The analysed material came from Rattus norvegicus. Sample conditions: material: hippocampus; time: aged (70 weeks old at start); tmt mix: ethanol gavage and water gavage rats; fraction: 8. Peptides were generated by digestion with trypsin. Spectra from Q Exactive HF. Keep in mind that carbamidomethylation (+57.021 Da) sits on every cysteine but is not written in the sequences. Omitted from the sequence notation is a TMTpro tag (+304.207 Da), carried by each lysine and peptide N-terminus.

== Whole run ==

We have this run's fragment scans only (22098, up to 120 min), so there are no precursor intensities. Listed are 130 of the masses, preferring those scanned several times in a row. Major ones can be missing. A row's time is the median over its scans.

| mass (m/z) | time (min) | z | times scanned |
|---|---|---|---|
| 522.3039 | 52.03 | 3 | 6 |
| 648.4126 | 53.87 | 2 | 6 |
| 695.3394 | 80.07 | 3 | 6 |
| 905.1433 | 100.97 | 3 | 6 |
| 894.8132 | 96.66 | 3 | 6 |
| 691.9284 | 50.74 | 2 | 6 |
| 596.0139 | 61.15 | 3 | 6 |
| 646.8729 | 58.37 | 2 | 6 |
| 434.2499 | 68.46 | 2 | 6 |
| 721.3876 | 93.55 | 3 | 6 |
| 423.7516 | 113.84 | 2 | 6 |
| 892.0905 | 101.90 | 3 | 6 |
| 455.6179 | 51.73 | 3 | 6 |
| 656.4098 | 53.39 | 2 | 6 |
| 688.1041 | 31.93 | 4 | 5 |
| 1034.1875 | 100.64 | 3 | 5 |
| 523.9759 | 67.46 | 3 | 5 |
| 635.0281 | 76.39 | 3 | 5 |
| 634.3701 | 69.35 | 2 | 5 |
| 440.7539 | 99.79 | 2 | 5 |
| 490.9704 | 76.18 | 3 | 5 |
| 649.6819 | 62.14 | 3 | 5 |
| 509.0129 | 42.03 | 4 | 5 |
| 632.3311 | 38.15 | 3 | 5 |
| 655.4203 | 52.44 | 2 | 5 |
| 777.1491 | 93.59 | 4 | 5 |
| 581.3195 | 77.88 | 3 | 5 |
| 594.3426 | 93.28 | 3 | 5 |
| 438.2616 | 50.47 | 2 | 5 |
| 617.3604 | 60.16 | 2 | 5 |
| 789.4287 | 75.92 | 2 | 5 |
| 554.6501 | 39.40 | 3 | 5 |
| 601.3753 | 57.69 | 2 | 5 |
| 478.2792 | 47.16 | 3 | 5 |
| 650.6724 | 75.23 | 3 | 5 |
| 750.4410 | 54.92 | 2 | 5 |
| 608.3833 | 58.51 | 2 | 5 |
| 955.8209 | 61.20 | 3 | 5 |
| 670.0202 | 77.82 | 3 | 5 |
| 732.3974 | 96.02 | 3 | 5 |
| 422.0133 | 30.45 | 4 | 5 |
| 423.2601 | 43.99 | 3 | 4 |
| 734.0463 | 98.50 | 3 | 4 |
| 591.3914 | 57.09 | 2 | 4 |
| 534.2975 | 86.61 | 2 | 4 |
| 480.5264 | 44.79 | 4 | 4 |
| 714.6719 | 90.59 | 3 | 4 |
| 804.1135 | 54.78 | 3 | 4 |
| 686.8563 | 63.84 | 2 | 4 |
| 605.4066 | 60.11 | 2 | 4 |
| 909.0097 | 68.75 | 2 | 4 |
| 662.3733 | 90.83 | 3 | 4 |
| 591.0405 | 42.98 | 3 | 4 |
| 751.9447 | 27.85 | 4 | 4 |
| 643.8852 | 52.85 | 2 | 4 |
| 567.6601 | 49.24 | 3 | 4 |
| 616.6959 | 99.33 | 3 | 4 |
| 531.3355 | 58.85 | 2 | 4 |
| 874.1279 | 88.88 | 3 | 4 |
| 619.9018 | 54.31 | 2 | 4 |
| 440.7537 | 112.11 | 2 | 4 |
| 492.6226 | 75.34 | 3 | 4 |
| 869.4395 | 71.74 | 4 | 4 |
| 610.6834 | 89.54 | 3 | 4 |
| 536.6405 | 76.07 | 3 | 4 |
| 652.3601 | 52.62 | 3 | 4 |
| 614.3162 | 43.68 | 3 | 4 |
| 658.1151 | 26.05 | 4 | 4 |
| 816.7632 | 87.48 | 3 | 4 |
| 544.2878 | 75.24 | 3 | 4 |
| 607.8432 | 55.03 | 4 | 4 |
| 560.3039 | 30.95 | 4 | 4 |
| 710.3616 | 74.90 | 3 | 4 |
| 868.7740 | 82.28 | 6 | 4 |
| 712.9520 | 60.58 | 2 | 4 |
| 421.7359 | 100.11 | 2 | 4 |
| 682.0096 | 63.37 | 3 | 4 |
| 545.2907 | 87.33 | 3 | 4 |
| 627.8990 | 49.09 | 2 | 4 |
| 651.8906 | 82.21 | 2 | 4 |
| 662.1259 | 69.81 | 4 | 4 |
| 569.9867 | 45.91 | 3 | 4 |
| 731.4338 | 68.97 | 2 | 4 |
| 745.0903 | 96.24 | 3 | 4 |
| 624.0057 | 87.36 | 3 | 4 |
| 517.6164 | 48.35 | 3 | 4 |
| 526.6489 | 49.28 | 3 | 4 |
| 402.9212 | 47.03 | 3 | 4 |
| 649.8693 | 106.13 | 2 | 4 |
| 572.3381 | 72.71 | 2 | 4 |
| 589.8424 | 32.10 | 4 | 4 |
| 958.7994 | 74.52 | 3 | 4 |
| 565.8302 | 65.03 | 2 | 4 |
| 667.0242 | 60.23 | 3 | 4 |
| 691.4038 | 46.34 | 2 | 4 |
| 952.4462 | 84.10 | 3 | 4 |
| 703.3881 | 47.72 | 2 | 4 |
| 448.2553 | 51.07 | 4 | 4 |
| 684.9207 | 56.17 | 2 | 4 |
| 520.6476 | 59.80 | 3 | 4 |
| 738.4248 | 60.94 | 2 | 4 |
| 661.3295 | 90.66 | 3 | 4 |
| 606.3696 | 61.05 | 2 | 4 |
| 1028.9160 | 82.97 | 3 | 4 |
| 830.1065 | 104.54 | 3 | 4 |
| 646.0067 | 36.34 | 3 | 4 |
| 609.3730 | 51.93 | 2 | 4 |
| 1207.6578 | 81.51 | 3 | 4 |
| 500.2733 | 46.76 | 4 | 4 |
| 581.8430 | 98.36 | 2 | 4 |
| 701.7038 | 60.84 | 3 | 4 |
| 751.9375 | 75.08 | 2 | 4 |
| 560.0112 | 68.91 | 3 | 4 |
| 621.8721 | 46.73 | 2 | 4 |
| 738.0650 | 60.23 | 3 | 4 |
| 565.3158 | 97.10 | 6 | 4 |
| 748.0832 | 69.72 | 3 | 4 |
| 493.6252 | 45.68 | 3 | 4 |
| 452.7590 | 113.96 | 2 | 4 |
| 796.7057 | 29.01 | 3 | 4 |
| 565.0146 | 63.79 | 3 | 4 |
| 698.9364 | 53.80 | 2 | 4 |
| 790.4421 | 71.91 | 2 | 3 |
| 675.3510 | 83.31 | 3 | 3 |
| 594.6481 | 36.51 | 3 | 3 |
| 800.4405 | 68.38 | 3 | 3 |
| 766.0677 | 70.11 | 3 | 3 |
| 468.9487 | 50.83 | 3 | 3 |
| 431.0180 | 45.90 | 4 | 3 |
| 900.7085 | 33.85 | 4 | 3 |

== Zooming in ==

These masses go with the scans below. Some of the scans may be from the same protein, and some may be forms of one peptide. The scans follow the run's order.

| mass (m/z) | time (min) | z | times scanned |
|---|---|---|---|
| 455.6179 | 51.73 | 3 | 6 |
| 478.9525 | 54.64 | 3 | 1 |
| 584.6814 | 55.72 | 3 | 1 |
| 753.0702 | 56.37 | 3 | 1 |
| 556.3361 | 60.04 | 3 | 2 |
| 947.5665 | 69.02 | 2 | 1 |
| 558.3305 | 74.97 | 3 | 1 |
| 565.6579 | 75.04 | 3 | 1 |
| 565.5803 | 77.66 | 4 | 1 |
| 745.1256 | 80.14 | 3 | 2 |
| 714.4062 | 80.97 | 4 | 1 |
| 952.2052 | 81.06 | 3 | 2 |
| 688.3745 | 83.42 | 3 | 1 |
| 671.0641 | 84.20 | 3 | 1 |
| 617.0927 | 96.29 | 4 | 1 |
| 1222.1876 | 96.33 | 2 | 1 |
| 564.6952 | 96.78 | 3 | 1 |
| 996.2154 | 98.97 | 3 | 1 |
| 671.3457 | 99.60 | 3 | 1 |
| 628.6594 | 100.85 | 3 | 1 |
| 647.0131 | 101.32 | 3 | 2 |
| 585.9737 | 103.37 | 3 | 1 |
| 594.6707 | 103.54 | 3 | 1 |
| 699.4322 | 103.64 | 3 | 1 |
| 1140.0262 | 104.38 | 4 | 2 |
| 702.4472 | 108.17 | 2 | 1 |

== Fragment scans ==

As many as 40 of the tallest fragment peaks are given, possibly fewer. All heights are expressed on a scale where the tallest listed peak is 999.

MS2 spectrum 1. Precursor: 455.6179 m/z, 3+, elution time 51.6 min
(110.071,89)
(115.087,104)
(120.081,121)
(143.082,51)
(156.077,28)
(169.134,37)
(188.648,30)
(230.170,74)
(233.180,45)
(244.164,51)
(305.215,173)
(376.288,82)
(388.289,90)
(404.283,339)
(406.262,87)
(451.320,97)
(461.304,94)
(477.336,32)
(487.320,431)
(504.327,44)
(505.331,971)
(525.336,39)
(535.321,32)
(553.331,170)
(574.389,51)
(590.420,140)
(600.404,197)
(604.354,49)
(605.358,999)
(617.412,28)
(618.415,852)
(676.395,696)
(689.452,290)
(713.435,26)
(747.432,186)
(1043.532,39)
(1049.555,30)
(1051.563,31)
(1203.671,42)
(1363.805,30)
Proposed sequence: VTLAAN(-nh3)GK, probability 75% / another sequence or form, probability 25%
Fragment ions: 451.320: y1, 605.358: y3, 676.395: y4, 747.432: y5, 404.283: b1, 505.331: b2, 618.415: b3, 689.452: b4, 487.320: b2-H2O, 600.404: b3-H2O, 376.288: a1, 477.336: a2, 590.420: a3, 115.087: internal AA-CO, 143.082: internal AA, 305.215: intact tag

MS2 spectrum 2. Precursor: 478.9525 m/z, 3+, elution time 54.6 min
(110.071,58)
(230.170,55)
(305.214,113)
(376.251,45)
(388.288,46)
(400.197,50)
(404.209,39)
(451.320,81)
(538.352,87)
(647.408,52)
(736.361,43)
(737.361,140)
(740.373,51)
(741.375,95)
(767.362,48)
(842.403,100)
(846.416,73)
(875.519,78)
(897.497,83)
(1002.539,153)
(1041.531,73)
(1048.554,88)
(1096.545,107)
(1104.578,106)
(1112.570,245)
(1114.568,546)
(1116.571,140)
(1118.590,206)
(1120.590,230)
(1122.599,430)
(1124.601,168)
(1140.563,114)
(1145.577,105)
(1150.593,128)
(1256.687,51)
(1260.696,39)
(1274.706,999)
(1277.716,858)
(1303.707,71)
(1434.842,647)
Proposed sequence: ALASIDSK with a sodium ion in place of a proton (+21.982 Da); the site is not settled, probability 40% / another sequence or form, probability 60%
Fragment ions: 451.320: y1, 538.352: y2, 376.251: b1, 647.408: b4, 897.497: b6, 1434.842: p, 305.214: intact tag

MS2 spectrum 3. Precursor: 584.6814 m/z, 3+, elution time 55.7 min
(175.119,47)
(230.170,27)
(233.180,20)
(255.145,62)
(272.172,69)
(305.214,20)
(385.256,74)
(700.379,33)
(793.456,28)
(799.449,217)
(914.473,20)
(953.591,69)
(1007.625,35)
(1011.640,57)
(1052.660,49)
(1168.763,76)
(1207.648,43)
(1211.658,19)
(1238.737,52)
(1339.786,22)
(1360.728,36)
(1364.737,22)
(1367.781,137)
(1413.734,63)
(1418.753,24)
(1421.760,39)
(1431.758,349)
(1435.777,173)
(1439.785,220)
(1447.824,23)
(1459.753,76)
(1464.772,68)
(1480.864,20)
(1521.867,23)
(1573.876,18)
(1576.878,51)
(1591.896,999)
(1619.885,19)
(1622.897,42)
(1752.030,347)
Proposed sequence: TKDVWEIPR, probability 99%
Fragment ions: 175.119: y1, 272.172: y2, 385.256: y3, 700.379: y5, 799.449: y6, 914.473: y7, 953.591: b3, 1052.660: b4, 1238.737: b5, 1367.781: b6, 1480.864: b7, 255.145: y2-NH3, 1339.786: a6, 1752.030: p, 305.214: intact tag

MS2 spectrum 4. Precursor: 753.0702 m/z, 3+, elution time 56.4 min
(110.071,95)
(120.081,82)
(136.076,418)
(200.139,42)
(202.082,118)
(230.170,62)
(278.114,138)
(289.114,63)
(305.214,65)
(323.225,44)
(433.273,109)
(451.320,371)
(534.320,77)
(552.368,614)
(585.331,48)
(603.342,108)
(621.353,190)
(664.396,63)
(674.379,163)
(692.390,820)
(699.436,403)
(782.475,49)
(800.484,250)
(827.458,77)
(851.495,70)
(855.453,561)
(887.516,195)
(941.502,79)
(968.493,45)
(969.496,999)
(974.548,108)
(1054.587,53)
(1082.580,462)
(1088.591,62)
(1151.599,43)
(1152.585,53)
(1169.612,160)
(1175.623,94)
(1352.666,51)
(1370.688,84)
Proposed sequence: QTSAYNISNSSTFTK, probability 99%
Fragment ions: 451.320: y1, 552.368: y2, 699.436: y3, 800.484: y4, 887.516: y5, 974.548: y6, 1088.591: y7, 1175.623: y8, 433.273: b1, 534.320: b2, 621.353: b3, 692.390: b4, 855.453: b5, 969.496: b6, 1082.580: b7, 1169.612: b8, 1370.688: b10, 782.475: y4-H2O, 603.342: b3-H2O, 674.379: b4-H2O, 1151.599: b8-H2O, 1152.585: b8-NH3, 1352.666: b10-H2O, 664.396: a4, 827.458: a5, 941.502: a6, 1054.587: a7, 202.082: internal SN, 278.114: internal YN, 289.114: internal SNS, 120.081: immonium F, 136.076: immonium Y, 305.214: intact tag

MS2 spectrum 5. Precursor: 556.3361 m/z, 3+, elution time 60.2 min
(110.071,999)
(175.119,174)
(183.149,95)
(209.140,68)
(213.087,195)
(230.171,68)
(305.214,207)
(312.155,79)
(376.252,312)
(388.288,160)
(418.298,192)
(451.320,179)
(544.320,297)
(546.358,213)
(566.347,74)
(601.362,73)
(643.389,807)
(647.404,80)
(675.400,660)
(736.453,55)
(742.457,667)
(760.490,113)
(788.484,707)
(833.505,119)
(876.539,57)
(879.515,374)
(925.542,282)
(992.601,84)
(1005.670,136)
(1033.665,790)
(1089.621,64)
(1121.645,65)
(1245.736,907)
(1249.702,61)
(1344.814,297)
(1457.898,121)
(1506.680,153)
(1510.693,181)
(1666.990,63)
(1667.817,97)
Proposed sequence: LQELHVVGAQLR, probability 99%
Fragment ions: 175.119: y1, 544.320: y5, 643.389: y6, 742.457: y7, 879.515: y8, 992.601: y9, 1121.645: y10, 1249.702: y11, 418.298: b1, 546.358: b2, 675.400: b3, 788.484: b4, 925.542: b5, 647.404: a3, 760.490: a4, 1666.990: p, 110.071: immonium H, 305.214: intact tag

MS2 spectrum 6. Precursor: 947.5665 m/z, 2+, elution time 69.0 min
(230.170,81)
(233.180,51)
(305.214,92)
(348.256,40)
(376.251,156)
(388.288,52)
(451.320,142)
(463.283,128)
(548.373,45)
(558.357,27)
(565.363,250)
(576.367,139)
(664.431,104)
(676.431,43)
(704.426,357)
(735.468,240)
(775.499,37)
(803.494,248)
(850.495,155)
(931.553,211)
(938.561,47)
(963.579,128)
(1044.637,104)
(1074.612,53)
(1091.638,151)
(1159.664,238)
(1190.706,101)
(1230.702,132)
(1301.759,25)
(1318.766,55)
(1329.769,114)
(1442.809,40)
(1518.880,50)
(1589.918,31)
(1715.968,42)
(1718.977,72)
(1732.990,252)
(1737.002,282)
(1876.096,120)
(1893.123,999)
Proposed sequence: ASLQVQLDAVNK, probability 99%
Fragment ions: 451.320: y1, 565.363: y2, 664.431: y3, 735.468: y4, 850.495: y5, 963.579: y6, 1091.638: y7, 1190.706: y8, 1318.766: y9, 1518.880: y11, 376.251: b1, 463.283: b2, 576.367: b3, 704.426: b4, 803.494: b5, 931.553: b6, 1044.637: b7, 1159.664: b8, 1230.702: b9, 1329.769: b10, 1074.612: y7-NH3, 558.357: b3-H2O, 348.256: a1, 548.373: a3, 676.431: a4, 775.499: a5, 938.561: p-H2O(2+), 305.214: intact tag

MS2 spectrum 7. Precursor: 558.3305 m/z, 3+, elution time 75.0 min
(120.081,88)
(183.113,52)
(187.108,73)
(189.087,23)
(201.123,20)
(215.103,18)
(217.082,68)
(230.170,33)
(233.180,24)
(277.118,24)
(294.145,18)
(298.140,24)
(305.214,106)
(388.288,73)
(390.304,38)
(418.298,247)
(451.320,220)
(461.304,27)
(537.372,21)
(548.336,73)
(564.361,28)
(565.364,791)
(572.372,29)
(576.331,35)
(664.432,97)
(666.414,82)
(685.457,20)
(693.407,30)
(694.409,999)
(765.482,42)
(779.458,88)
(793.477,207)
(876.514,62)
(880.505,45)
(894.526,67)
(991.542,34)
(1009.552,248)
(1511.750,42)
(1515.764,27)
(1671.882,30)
Proposed sequence: LFEVTDVNK, probability 99%
Fragment ions: 451.320: y1, 664.432: y3, 779.458: y4, 880.505: y5, 418.298: b1, 565.364: b2, 694.409: b3, 793.477: b4, 894.526: b5, 1009.552: b6, 548.336: y2-NH3, 876.514: b5-H2O, 991.542: b6-H2O, 390.304: a1, 537.372: a2, 666.414: a3, 765.482: a4, 183.113: internal VT-H2O, 187.108: internal DV-CO, 189.087: internal TD-CO, 201.123: internal VT, 215.103: internal DV, 217.082: internal TD, 277.118: internal FE, 120.081: immonium F, 305.214: intact tag

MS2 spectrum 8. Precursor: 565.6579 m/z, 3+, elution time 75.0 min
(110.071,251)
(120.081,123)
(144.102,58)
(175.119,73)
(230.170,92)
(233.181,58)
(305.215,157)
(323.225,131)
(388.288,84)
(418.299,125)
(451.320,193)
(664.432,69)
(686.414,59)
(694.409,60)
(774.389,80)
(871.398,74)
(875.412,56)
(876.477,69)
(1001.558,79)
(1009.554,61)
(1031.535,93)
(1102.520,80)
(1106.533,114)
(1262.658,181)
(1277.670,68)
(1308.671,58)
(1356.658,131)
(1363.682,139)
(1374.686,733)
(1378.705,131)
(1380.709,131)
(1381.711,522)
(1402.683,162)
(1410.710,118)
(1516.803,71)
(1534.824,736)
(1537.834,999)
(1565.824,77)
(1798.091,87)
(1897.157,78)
Proposed sequence: LFEVTDVNK, carrying a sodium ion in place of a proton (+21.982 Da) at an undetermined site, probability 40% / another sequence or form, probability 60%
Fragment ions: 451.320: y1, 664.432: y3, 1001.558: y6, 1277.670: y8, 418.299: b1, 694.409: b3, 1031.535: b6, 120.081: immonium F, 305.215: intact tag

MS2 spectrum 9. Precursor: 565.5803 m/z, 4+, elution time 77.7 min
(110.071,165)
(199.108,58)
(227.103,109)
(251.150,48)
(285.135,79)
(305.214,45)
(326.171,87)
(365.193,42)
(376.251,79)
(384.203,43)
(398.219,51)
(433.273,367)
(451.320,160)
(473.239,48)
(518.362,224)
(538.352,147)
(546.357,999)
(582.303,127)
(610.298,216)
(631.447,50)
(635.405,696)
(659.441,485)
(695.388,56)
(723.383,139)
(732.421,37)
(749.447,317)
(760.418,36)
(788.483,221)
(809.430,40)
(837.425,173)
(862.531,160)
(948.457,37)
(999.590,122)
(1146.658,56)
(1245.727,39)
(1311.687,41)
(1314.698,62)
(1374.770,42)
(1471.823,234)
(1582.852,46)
Proposed sequence: AGLLEPEVFHLNPSK, probability 99%
Fragment ions: 451.320: y1, 538.352: y2, 635.405: y3, 749.447: y4, 862.531: y5, 999.590: y6, 1146.658: y7, 1245.727: y8, 1374.770: y9, 1471.823: y10, 376.251: b1, 433.273: b2, 546.357: b3, 659.441: b4, 788.483: b5, 732.421: y4-NH3, 1582.852: y11-H2O, 518.362: a3, 631.447: a4, 199.108: internal EP-CO, 227.103: internal EP, 251.150: internal HL, 285.135: internal FH, 326.171: internal PEV, 365.193: internal HLN, 384.203: internal VFH, 398.219: internal FHL, 473.239: internal PEVF, 610.298: internal PEVFH, 723.383: internal PEVFHL, 110.071: immonium H, 305.214: intact tag

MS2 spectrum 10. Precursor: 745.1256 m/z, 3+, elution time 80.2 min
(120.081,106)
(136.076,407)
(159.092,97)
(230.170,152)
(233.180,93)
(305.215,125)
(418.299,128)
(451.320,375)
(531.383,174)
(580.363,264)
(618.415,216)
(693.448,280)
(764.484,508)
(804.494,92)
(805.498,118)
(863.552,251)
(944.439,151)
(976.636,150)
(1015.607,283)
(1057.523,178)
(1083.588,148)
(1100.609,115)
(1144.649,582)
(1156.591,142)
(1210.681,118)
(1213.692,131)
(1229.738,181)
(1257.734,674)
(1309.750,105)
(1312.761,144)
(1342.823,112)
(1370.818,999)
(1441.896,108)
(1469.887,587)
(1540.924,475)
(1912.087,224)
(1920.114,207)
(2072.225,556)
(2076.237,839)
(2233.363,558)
Proposed sequence: YKDEILVALEK, probability 99%
Fragment ions: 451.320: y1, 580.363: y2, 693.448: y3, 764.484: y4, 863.552: y5, 976.636: y6, 1015.607: b3, 1144.649: b4, 1257.734: b5, 1370.818: b6, 1469.887: b7, 1540.924: b8, 1229.738: a5, 1342.823: a6, 1441.896: a7, 2233.363: p, 136.076: immonium Y, 305.215: intact tag

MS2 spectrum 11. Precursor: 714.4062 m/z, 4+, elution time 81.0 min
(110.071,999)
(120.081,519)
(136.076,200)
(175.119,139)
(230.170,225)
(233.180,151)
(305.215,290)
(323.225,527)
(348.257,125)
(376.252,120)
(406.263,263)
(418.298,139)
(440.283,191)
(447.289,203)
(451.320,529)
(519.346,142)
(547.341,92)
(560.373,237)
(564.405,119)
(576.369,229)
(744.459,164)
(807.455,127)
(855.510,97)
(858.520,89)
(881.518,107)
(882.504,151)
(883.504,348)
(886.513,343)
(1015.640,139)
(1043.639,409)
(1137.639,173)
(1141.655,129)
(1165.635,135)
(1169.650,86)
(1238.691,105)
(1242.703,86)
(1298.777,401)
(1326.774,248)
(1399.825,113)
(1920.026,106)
Proposed sequence: TVTSGGIQSVLPASQLGSTVDTK, probability 60% / another sequence or form, probability 40%
Fragment ions: 451.320: y1, 406.263: b1, 807.455: b6, 305.215: intact tag

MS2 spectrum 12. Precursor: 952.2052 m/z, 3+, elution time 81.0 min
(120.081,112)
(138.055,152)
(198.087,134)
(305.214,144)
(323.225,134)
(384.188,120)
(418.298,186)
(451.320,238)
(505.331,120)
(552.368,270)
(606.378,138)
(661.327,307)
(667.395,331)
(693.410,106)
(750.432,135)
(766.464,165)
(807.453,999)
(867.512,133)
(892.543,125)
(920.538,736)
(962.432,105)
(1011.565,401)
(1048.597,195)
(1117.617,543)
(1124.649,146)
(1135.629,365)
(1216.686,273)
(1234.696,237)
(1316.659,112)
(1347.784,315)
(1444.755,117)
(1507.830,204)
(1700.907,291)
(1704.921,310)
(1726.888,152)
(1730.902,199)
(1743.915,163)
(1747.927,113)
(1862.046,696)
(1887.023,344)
Proposed sequence: TVTSGGIQSVLPASQLGSTVDTK, probability 99%
Fragment ions: 451.320: y1, 552.368: y2, 667.395: y3, 766.464: y4, 867.512: y5, 1011.565: y7, 1124.649: y8, 1507.830: y12, 505.331: b2, 606.378: b3, 693.410: b4, 750.432: b5, 807.453: b6, 920.538: b7, 1048.597: b8, 1135.629: b9, 1234.696: b10, 1347.784: b11, 1117.617: b9-H2O, 1216.686: b10-H2O, 892.543: a7, 384.188: internal PASQ, 305.214: intact tag

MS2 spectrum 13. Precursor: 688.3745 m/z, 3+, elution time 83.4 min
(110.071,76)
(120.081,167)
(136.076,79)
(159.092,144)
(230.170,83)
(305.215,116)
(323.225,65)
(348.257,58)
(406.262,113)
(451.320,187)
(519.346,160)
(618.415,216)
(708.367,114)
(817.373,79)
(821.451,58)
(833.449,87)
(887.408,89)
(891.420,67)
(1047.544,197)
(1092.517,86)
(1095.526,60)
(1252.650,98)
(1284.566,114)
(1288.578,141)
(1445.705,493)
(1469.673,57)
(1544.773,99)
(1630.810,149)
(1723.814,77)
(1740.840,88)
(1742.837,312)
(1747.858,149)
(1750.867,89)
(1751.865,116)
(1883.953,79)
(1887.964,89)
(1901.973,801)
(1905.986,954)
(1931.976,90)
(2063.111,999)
Proposed sequence: TIVPWDVDTVCK and a sodium ion in place of a proton (+21.982 Da), position not fixed by the fragments, probability 90%
Fragment ions: 451.320: y1, 1047.544: y6, 1445.705: y9, 1544.773: y10, 406.262: b1, 519.346: b2, 618.415: b3, 1252.650: b8, 2063.111: p, 159.092: immonium W, 305.215: intact tag

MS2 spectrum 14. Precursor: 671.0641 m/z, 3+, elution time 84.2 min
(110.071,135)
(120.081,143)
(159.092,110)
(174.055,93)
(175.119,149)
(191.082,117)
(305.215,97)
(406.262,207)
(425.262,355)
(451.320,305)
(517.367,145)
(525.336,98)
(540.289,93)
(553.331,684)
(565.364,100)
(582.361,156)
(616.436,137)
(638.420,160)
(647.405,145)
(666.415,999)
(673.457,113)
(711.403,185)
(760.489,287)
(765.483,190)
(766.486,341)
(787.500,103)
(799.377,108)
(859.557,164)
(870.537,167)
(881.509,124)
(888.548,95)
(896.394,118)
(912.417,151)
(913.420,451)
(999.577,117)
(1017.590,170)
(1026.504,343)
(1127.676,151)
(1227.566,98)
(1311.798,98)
Proposed sequence: LVVGNTEIGIEMK, probability 99%
Fragment ions: 451.320: y1, 582.361: y2, 711.403: y3, 881.509: y5, 517.367: b2, 616.436: b3, 673.457: b4, 787.500: b5, 888.548: b6, 1017.590: b7, 870.537: b6-H2O, 999.577: b7-H2O, 305.215: intact tag

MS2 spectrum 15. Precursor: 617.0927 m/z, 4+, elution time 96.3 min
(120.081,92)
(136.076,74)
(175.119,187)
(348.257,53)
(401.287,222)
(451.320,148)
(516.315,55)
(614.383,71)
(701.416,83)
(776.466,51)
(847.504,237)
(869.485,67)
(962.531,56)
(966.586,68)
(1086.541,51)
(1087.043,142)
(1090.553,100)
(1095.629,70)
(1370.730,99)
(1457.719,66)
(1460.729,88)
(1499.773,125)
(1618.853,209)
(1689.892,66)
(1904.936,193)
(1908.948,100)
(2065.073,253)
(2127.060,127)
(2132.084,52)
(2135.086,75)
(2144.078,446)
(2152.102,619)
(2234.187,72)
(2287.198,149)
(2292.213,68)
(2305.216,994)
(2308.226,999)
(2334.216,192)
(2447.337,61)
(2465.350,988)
Proposed sequence: KNDEVSSLDAFLDLIR + a sodium ion in place of a proton (+21.982 Da) (site open), probability 40% / another sequence or form, probability 60%
Fragment ions: 175.119: y1, 401.287: y3, 516.315: y4, 776.466: y6, 847.504: y7, 1370.730: y12, 1499.773: y13, 966.586: b3, 1095.629: b4, 1618.853: b9, 1689.892: b10, 2065.073: b13, 2465.350: p, 120.081: immonium F

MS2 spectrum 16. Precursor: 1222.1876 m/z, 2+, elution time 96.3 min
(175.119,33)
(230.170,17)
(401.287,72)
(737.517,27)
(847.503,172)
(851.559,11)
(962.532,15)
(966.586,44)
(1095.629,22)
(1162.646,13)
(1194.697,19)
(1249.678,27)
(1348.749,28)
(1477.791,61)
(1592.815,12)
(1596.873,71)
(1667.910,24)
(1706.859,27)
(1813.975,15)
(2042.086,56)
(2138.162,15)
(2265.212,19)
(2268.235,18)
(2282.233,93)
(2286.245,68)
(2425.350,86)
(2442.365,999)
Proposed sequence: KNDEVSSLDAFLDLIR, probability 99%
Fragment ions: 175.119: y1, 401.287: y3, 847.503: y7, 962.532: y8, 1162.646: y10, 1249.678: y11, 1348.749: y12, 1477.791: y13, 1592.815: y14, 1706.859: y15, 737.517: b1, 851.559: b2, 966.586: b3, 1095.629: b4, 1194.697: b5, 1596.873: b9, 1667.910: b10, 2138.162: b14-H2O

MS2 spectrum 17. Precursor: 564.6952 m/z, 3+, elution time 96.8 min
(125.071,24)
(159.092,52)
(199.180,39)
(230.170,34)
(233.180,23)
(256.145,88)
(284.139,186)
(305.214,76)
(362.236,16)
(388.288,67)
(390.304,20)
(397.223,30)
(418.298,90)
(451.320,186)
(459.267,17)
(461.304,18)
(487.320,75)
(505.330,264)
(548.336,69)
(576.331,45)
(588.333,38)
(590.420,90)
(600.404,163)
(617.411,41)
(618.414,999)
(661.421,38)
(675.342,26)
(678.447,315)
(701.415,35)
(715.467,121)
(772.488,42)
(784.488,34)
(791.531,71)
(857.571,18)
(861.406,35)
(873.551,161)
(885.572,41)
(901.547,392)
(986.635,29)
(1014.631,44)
Proposed sequence: LSLPWLLNK, probability 99%
Fragment ions: 451.320: y1, 678.447: y3, 791.531: y4, 418.298: b1, 505.330: b2, 618.414: b3, 715.467: b4, 901.547: b5, 1014.631: b6, 548.336: y2-NH3, 661.421: y3-NH3, 487.320: b2-H2O, 600.404: b3-H2O, 390.304: a1, 590.420: a3, 873.551: a5, 986.635: a6, 256.145: internal PW-CO, 284.139: internal PW, 397.223: internal LPW, 159.092: immonium W, 305.214: intact tag

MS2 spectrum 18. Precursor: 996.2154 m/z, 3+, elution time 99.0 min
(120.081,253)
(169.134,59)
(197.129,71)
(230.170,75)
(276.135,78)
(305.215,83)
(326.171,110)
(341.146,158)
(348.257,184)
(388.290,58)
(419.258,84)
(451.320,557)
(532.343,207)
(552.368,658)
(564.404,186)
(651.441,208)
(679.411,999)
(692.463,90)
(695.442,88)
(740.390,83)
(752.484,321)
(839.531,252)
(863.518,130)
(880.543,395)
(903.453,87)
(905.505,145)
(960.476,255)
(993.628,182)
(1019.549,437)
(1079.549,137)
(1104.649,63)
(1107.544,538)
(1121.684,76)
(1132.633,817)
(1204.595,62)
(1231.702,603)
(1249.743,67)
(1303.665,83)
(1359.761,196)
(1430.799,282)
Proposed sequence: NLFPENLVQACFQQIQTVTK, probability 99%
Fragment ions: 451.320: y1, 552.368: y2, 651.441: y3, 752.484: y4, 880.543: y5, 993.628: y6, 1121.684: y7, 1249.743: y8, 419.258: b1, 532.343: b2, 679.411: b3, 905.505: b5, 1019.549: b6, 1132.633: b7, 1231.702: b8, 1359.761: b9, 1430.799: b10, 863.518: y5-NH3, 1104.649: y7-NH3, 276.135: internal FQ, 341.146: internal PEN, 120.081: immonium F, 305.215: intact tag

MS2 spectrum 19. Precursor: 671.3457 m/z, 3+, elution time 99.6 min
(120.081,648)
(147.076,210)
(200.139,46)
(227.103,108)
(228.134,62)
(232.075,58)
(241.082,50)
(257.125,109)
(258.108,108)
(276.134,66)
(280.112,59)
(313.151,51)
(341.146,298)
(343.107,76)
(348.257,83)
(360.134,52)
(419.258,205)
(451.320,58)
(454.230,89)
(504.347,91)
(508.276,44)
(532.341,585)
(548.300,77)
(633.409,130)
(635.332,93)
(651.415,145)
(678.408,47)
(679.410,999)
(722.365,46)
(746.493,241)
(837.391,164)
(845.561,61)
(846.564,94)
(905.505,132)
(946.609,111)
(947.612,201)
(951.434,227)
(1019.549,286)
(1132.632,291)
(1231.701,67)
Compared with scan 18, the neutral mass is about 974.61 Da lighter. The peaks in common include scan 18's b1, b2, b3, b5, b6, b7 and b8. Shifted by that mass: that scan's y7 to 147.076 (y1 here).
Proposed sequence: NLFPENLVQACFQQ, probability 99%
Fragment ions: 147.076: y1, 419.258: b1, 532.341: b2, 679.410: b3, 905.505: b5, 1019.549: b6, 1132.632: b7, 1231.701: b8, 257.125: y2-H2O, 258.108: y2-NH3, 504.347: a2, 651.415: a3, 200.139: internal NL-CO, 227.103: internal PE, 228.134: internal NL, 232.075: internal AC, 276.134: internal FQ, 341.146: internal PEN, 360.134: internal QAC, 454.230: internal PENL, 120.081: immonium F

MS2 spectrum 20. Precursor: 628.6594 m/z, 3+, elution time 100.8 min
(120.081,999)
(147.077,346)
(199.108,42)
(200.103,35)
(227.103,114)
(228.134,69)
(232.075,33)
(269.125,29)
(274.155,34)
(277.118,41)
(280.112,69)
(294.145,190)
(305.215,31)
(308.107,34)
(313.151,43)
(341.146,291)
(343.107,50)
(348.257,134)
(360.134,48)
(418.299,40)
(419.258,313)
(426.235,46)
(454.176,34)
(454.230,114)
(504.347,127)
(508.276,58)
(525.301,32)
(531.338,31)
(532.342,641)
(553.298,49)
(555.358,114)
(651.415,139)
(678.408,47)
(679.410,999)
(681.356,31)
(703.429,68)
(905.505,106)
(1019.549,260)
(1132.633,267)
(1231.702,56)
Against scan 19, the neutral mass is about 128.06 Da lighter. Recurring here: that scan's b1, b2, b3, b5, b6, b7, b8 and y1.
Proposed sequence: NLFPENLVQACFQ, probability 99%
Fragment ions: 147.077: y1, 294.145: y2, 454.176: y3, 419.258: b1, 532.342: b2, 679.410: b3, 905.505: b5, 1019.549: b6, 1132.633: b7, 1231.702: b8, 277.118: y2-NH3, 504.347: a2, 651.415: a3, 199.108: internal PE-CO, 200.103: internal QA, 227.103: internal PE, 228.134: internal NL, 232.075: internal AC, 280.112: internal CF-CO, 308.107: internal CF, 341.146: internal PEN, 360.134: internal QAC, 454.230: internal PENL, 553.298: internal PENLV, 681.356: internal PENLVQ, 120.081: immonium F, 305.215: intact tag

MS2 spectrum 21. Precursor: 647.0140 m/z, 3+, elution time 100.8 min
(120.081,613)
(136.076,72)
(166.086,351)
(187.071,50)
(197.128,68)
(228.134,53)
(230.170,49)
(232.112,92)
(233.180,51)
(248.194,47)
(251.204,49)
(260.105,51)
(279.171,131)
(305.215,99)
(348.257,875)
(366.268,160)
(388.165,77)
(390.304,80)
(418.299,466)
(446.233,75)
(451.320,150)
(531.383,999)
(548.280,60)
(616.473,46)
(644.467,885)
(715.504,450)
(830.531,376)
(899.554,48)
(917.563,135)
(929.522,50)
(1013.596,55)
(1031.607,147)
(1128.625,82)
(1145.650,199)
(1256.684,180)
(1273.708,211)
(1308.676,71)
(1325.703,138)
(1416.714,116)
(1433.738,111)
Proposed sequence: ILIADSNNQCVQIF, probability 99%
Fragment ions: 166.086: y1, 279.171: y2, 418.299: b1, 531.383: b2, 644.467: b3, 715.504: b4, 830.531: b5, 917.563: b6, 1031.607: b7, 1145.650: b8, 1273.708: b9, 1433.738: b10, 899.554: b6-H2O, 1013.596: b7-H2O, 1128.625: b8-NH3, 1256.684: b9-NH3, 1416.714: b10-NH3, 390.304: a1, 616.473: a3, 187.071: internal AD, 228.134: internal VQ, 232.112: internal CV-CO, 260.105: internal CV, 388.165: internal QCV, 120.081: immonium F, 305.215: intact tag

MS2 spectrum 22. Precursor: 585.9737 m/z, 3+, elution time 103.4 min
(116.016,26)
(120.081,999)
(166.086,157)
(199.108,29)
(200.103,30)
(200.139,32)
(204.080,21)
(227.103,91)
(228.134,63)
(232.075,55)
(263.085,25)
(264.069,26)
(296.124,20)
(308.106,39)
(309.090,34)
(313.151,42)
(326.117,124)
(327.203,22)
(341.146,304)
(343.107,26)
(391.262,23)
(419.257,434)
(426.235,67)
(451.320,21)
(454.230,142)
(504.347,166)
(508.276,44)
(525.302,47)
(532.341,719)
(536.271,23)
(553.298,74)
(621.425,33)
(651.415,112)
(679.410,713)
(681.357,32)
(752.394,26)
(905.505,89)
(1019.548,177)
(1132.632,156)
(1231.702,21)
Against scan 20, the neutral mass is about 128.06 Da lighter. The peaks in common include that scan's b1, b2, b3, b5, b6, b7 and b8. Moved by the same mass: that scan's y2 to 166.086 (y1 here), y3 to 326.117 (y2 here).
Proposed sequence: NLFPENLVQACF, probability 99%
Fragment ions: 166.086: y1, 326.117: y2, 419.257: b1, 532.341: b2, 679.410: b3, 905.505: b5, 1019.548: b6, 1132.632: b7, 1231.702: b8, 308.106: y2-H2O, 391.262: a1, 504.347: a2, 651.415: a3, 199.108: internal PE-CO, 200.103: internal QA, 200.139: internal NL-CO, 204.080: internal AC-CO, 227.103: internal PE, 228.134: internal NL, 232.075: internal AC, 327.203: internal NLV, 341.146: internal PEN, 454.230: internal PENL, 553.298: internal PENLV, 681.357: internal PENLVQ, 120.081: immonium F

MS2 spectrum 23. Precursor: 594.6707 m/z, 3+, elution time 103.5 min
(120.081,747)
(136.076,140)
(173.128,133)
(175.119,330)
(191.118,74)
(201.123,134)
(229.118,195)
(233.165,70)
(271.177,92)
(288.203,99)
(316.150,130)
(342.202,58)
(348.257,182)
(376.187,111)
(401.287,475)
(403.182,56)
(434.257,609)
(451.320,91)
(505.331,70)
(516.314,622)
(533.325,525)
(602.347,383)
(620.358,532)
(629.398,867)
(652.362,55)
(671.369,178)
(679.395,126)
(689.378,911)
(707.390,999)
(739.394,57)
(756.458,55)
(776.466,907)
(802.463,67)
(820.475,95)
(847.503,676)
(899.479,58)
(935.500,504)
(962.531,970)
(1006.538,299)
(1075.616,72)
Compared with scan 16, this peptide measures about 661.37 Da lighter. Shared peaks include that scan's y1, y3, y7 and y8. Shifted by that mass: scan 16's b4 to 434.257 (b1 here), b5 to 533.325 (b2 here), b9 to 935.500 (b6 here), b10 to 1006.538 (b7 here).
Proposed sequence: EVSSLDAFLDLIR, probability 99%
Fragment ions: 175.119: y1, 288.203: y2, 401.287: y3, 516.314: y4, 629.398: y5, 776.466: y6, 847.503: y7, 962.531: y8, 1075.616: y9, 434.257: b1, 533.325: b2, 620.358: b3, 707.390: b4, 820.475: b5, 935.500: b6, 1006.538: b7, 271.177: y2-NH3, 602.347: b3-H2O, 689.378: b4-H2O, 802.463: b5-H2O, 505.331: a2, 679.395: a4, 173.128: internal SL-CO, 201.123: internal SL, 229.118: internal LD, 316.150: internal SLD, 342.202: internal LDL, 376.187: internal FLD, 403.182: internal SSLD, 120.081: immonium F

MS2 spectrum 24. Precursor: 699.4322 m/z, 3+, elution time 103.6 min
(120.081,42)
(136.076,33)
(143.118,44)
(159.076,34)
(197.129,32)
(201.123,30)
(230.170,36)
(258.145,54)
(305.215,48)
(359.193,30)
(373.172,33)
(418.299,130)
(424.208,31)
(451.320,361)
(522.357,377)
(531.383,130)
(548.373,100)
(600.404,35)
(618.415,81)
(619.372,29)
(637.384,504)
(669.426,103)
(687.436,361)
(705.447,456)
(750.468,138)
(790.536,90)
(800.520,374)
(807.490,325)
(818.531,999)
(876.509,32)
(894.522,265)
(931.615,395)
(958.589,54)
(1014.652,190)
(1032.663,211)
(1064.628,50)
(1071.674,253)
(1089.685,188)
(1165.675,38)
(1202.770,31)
Proposed sequence: IISSLITGLSGLDAK, probability 99%
Fragment ions: 451.320: y1, 522.357: y2, 637.384: y3, 750.468: y4, 807.490: y5, 894.522: y6, 1064.628: y8, 1165.675: y9, 418.299: b1, 531.383: b2, 618.415: b3, 705.447: b4, 818.531: b5, 931.615: b6, 1032.663: b7, 1089.685: b8, 1202.770: b9, 619.372: y3-H2O, 876.509: y6-H2O, 600.404: b3-H2O, 687.436: b4-H2O, 800.520: b5-H2O, 1014.652: b7-H2O, 1071.674: b8-H2O, 790.536: a5, 159.076: internal TG, 201.123: internal IS, 258.145: internal GLS, 359.193: internal TGLS, 373.172: internal SGLD, 305.215: intact tag

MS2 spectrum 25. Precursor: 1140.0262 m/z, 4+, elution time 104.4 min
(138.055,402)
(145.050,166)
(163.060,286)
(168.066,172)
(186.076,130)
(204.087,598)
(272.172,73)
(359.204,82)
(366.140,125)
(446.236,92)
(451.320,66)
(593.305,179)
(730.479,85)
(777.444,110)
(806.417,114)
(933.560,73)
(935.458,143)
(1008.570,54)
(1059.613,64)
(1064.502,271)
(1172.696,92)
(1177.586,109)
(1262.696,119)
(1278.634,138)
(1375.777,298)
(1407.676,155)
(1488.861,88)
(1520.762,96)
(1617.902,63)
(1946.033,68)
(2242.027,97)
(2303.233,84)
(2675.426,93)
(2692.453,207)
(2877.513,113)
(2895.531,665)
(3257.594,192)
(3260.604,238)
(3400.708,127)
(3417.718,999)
Proposed sequence: VLN(HexNAc2Hex9)VSQNLLETLEENVFSSPR, probability 90%
Fragment ions: 272.172: y2, 359.204: y3, 446.236: y4, 593.305: y5, 806.417: y7, 935.458: y8, 1064.502: y9, 1177.586: y10, 1278.634: y11, 1407.676: y12, 1520.762: y13, 730.479: b4, 1059.613: b7, 1172.696: b8, 138.055: HexNAc fragment oxonium, 168.066: HexNAc-2H2O oxonium, 186.076: HexNAc-H2O oxonium, 204.087: HexNAc oxonium, 366.140: HexHexNAc oxonium, 2692.453: Y0, 2895.531: Y1

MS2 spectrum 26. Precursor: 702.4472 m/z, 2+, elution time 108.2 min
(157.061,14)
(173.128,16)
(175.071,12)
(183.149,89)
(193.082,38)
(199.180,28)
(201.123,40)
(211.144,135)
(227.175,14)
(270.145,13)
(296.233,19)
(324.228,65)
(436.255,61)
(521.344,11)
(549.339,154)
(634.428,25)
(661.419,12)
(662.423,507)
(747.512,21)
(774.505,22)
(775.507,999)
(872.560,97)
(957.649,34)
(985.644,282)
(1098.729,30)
Proposed sequence: MLILPLIISS, probability 99%
Fragment ions: 193.082: y2, 436.255: b1, 549.339: b2, 662.423: b3, 775.507: b4, 872.560: b5, 985.644: b6, 1098.729: b7, 175.071: y2-H2O, 521.344: a2, 634.428: a3, 747.512: a4, 957.649: a6, 173.128: internal IS-CO, 183.149: internal LP-CO, 199.180: internal LI-CO, 201.123: internal IS, 211.144: internal LP, 227.175: internal LI, 324.228: internal ILP

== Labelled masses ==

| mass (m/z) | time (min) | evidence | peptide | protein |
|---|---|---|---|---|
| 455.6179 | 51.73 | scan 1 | VTLAAN(-nh3)GK (uncertain) | Slc1a2, if the peptide is right |
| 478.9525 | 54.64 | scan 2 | ALASIDSK with a sodium ion in place of a proton (+21.982 Da); the site is not settled (only a guess) | Vcl, if the peptide is right |
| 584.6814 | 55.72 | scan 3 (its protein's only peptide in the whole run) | TKDVWEIPR | Fyn (rests on one peptide) |
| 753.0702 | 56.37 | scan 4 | QTSAYNISNSSTFTK | Plxna1 |
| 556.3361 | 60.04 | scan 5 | LQELHVVGAQLR | Lingo2 |
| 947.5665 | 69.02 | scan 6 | ASLQVQLDAVNK | Trim2 |
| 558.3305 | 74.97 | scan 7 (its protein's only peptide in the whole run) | LFEVTDVNK | Iqsec3 (rests on one peptide) |
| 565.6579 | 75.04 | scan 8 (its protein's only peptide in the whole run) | LFEVTDVNK and a sodium ion in place of a proton (+21.982 Da), position not fixed by the fragments (only a guess) | Iqsec3, if the peptide is right (rests on one peptide) |
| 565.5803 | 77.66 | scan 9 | AGLLEPEVFHLNPSK | Cpt2 |
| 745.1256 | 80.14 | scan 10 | YKDEILVALEK | Plxna1 |
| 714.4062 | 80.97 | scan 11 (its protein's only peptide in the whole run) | TVTSGGIQSVLPASQLGSTVDTK (uncertain) | Rab11fip5, if the peptide is right (rests on one peptide) |
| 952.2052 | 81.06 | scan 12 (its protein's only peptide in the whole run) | TVTSGGIQSVLPASQLGSTVDTK | Rab11fip5 (rests on one peptide) |
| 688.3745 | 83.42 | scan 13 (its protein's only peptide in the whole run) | TIVPWDVDTVCK with a sodium ion in place of a proton (+21.982 Da); the site is not settled | Bckdhb (rests on one peptide) |
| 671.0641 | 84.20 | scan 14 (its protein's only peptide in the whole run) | LVVGNTEIGIEMK | Xdh (rests on one peptide) |
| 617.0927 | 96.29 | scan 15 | KNDEVSSLDAFLDLIR with a sodium ion in place of a proton (+21.982 Da) (unlocalised) (only a guess) | Slc1a2, if the peptide is right |
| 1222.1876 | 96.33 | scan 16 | KNDEVSSLDAFLDLIR | Slc1a2 |
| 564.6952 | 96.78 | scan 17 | LSLPWLLNK | Plxna1 |
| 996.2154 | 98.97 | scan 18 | NLFPENLVQACFQQIQTVTK | Slc1a2 |
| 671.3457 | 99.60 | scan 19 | NLFPENLVQACFQQ | Slc1a2 |
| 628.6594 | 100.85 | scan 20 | NLFPENLVQACFQ | Slc1a2 |
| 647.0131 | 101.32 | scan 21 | ILIADSNNQCVQIF | Trim2 |
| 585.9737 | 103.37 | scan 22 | NLFPENLVQACF | Slc1a2 |
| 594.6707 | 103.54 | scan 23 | EVSSLDAFLDLIR | Slc1a2 |
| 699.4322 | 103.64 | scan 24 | IISSLITGLSGLDAK | Slc1a2 |
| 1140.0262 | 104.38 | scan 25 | VLN(HexNAc2Hex9)VSQNLLETLEENVFSSPR | Lingo2 |
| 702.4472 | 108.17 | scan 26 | MLILPLIISS | Slc1a2 |

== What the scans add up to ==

- Scans 4, 10 and 17: 3 peptides of Plexin-A1 (Plxna1, A0A8I6AGW9). These scans cover residues 482-490, 1703-1717 and 1961-1971 of its 1995 residues.
- Scans 5 and 25: 2 peptides of Leucine rich repeat and Ig domain containing 2 (Lingo2, M0R752). These scans cover residues 299-310 and 325-345 of its 606 residues.
- Scans 6 and 21: 2 peptides of Tripartite motif-containing protein 2 (Trim2, D3ZQG6). These scans cover residues 163-174 and 500-513 of its 744 residues.
- Scans 16, 18, 19, 20, 22, 23, 24 and 26: 8 peptides of Excitatory amino acid transporter 2 (Slc1a2, P31596). These scans cover residues 91-111 and 158-193 of its 573 residues. Scans 1 and 15 may belong here too.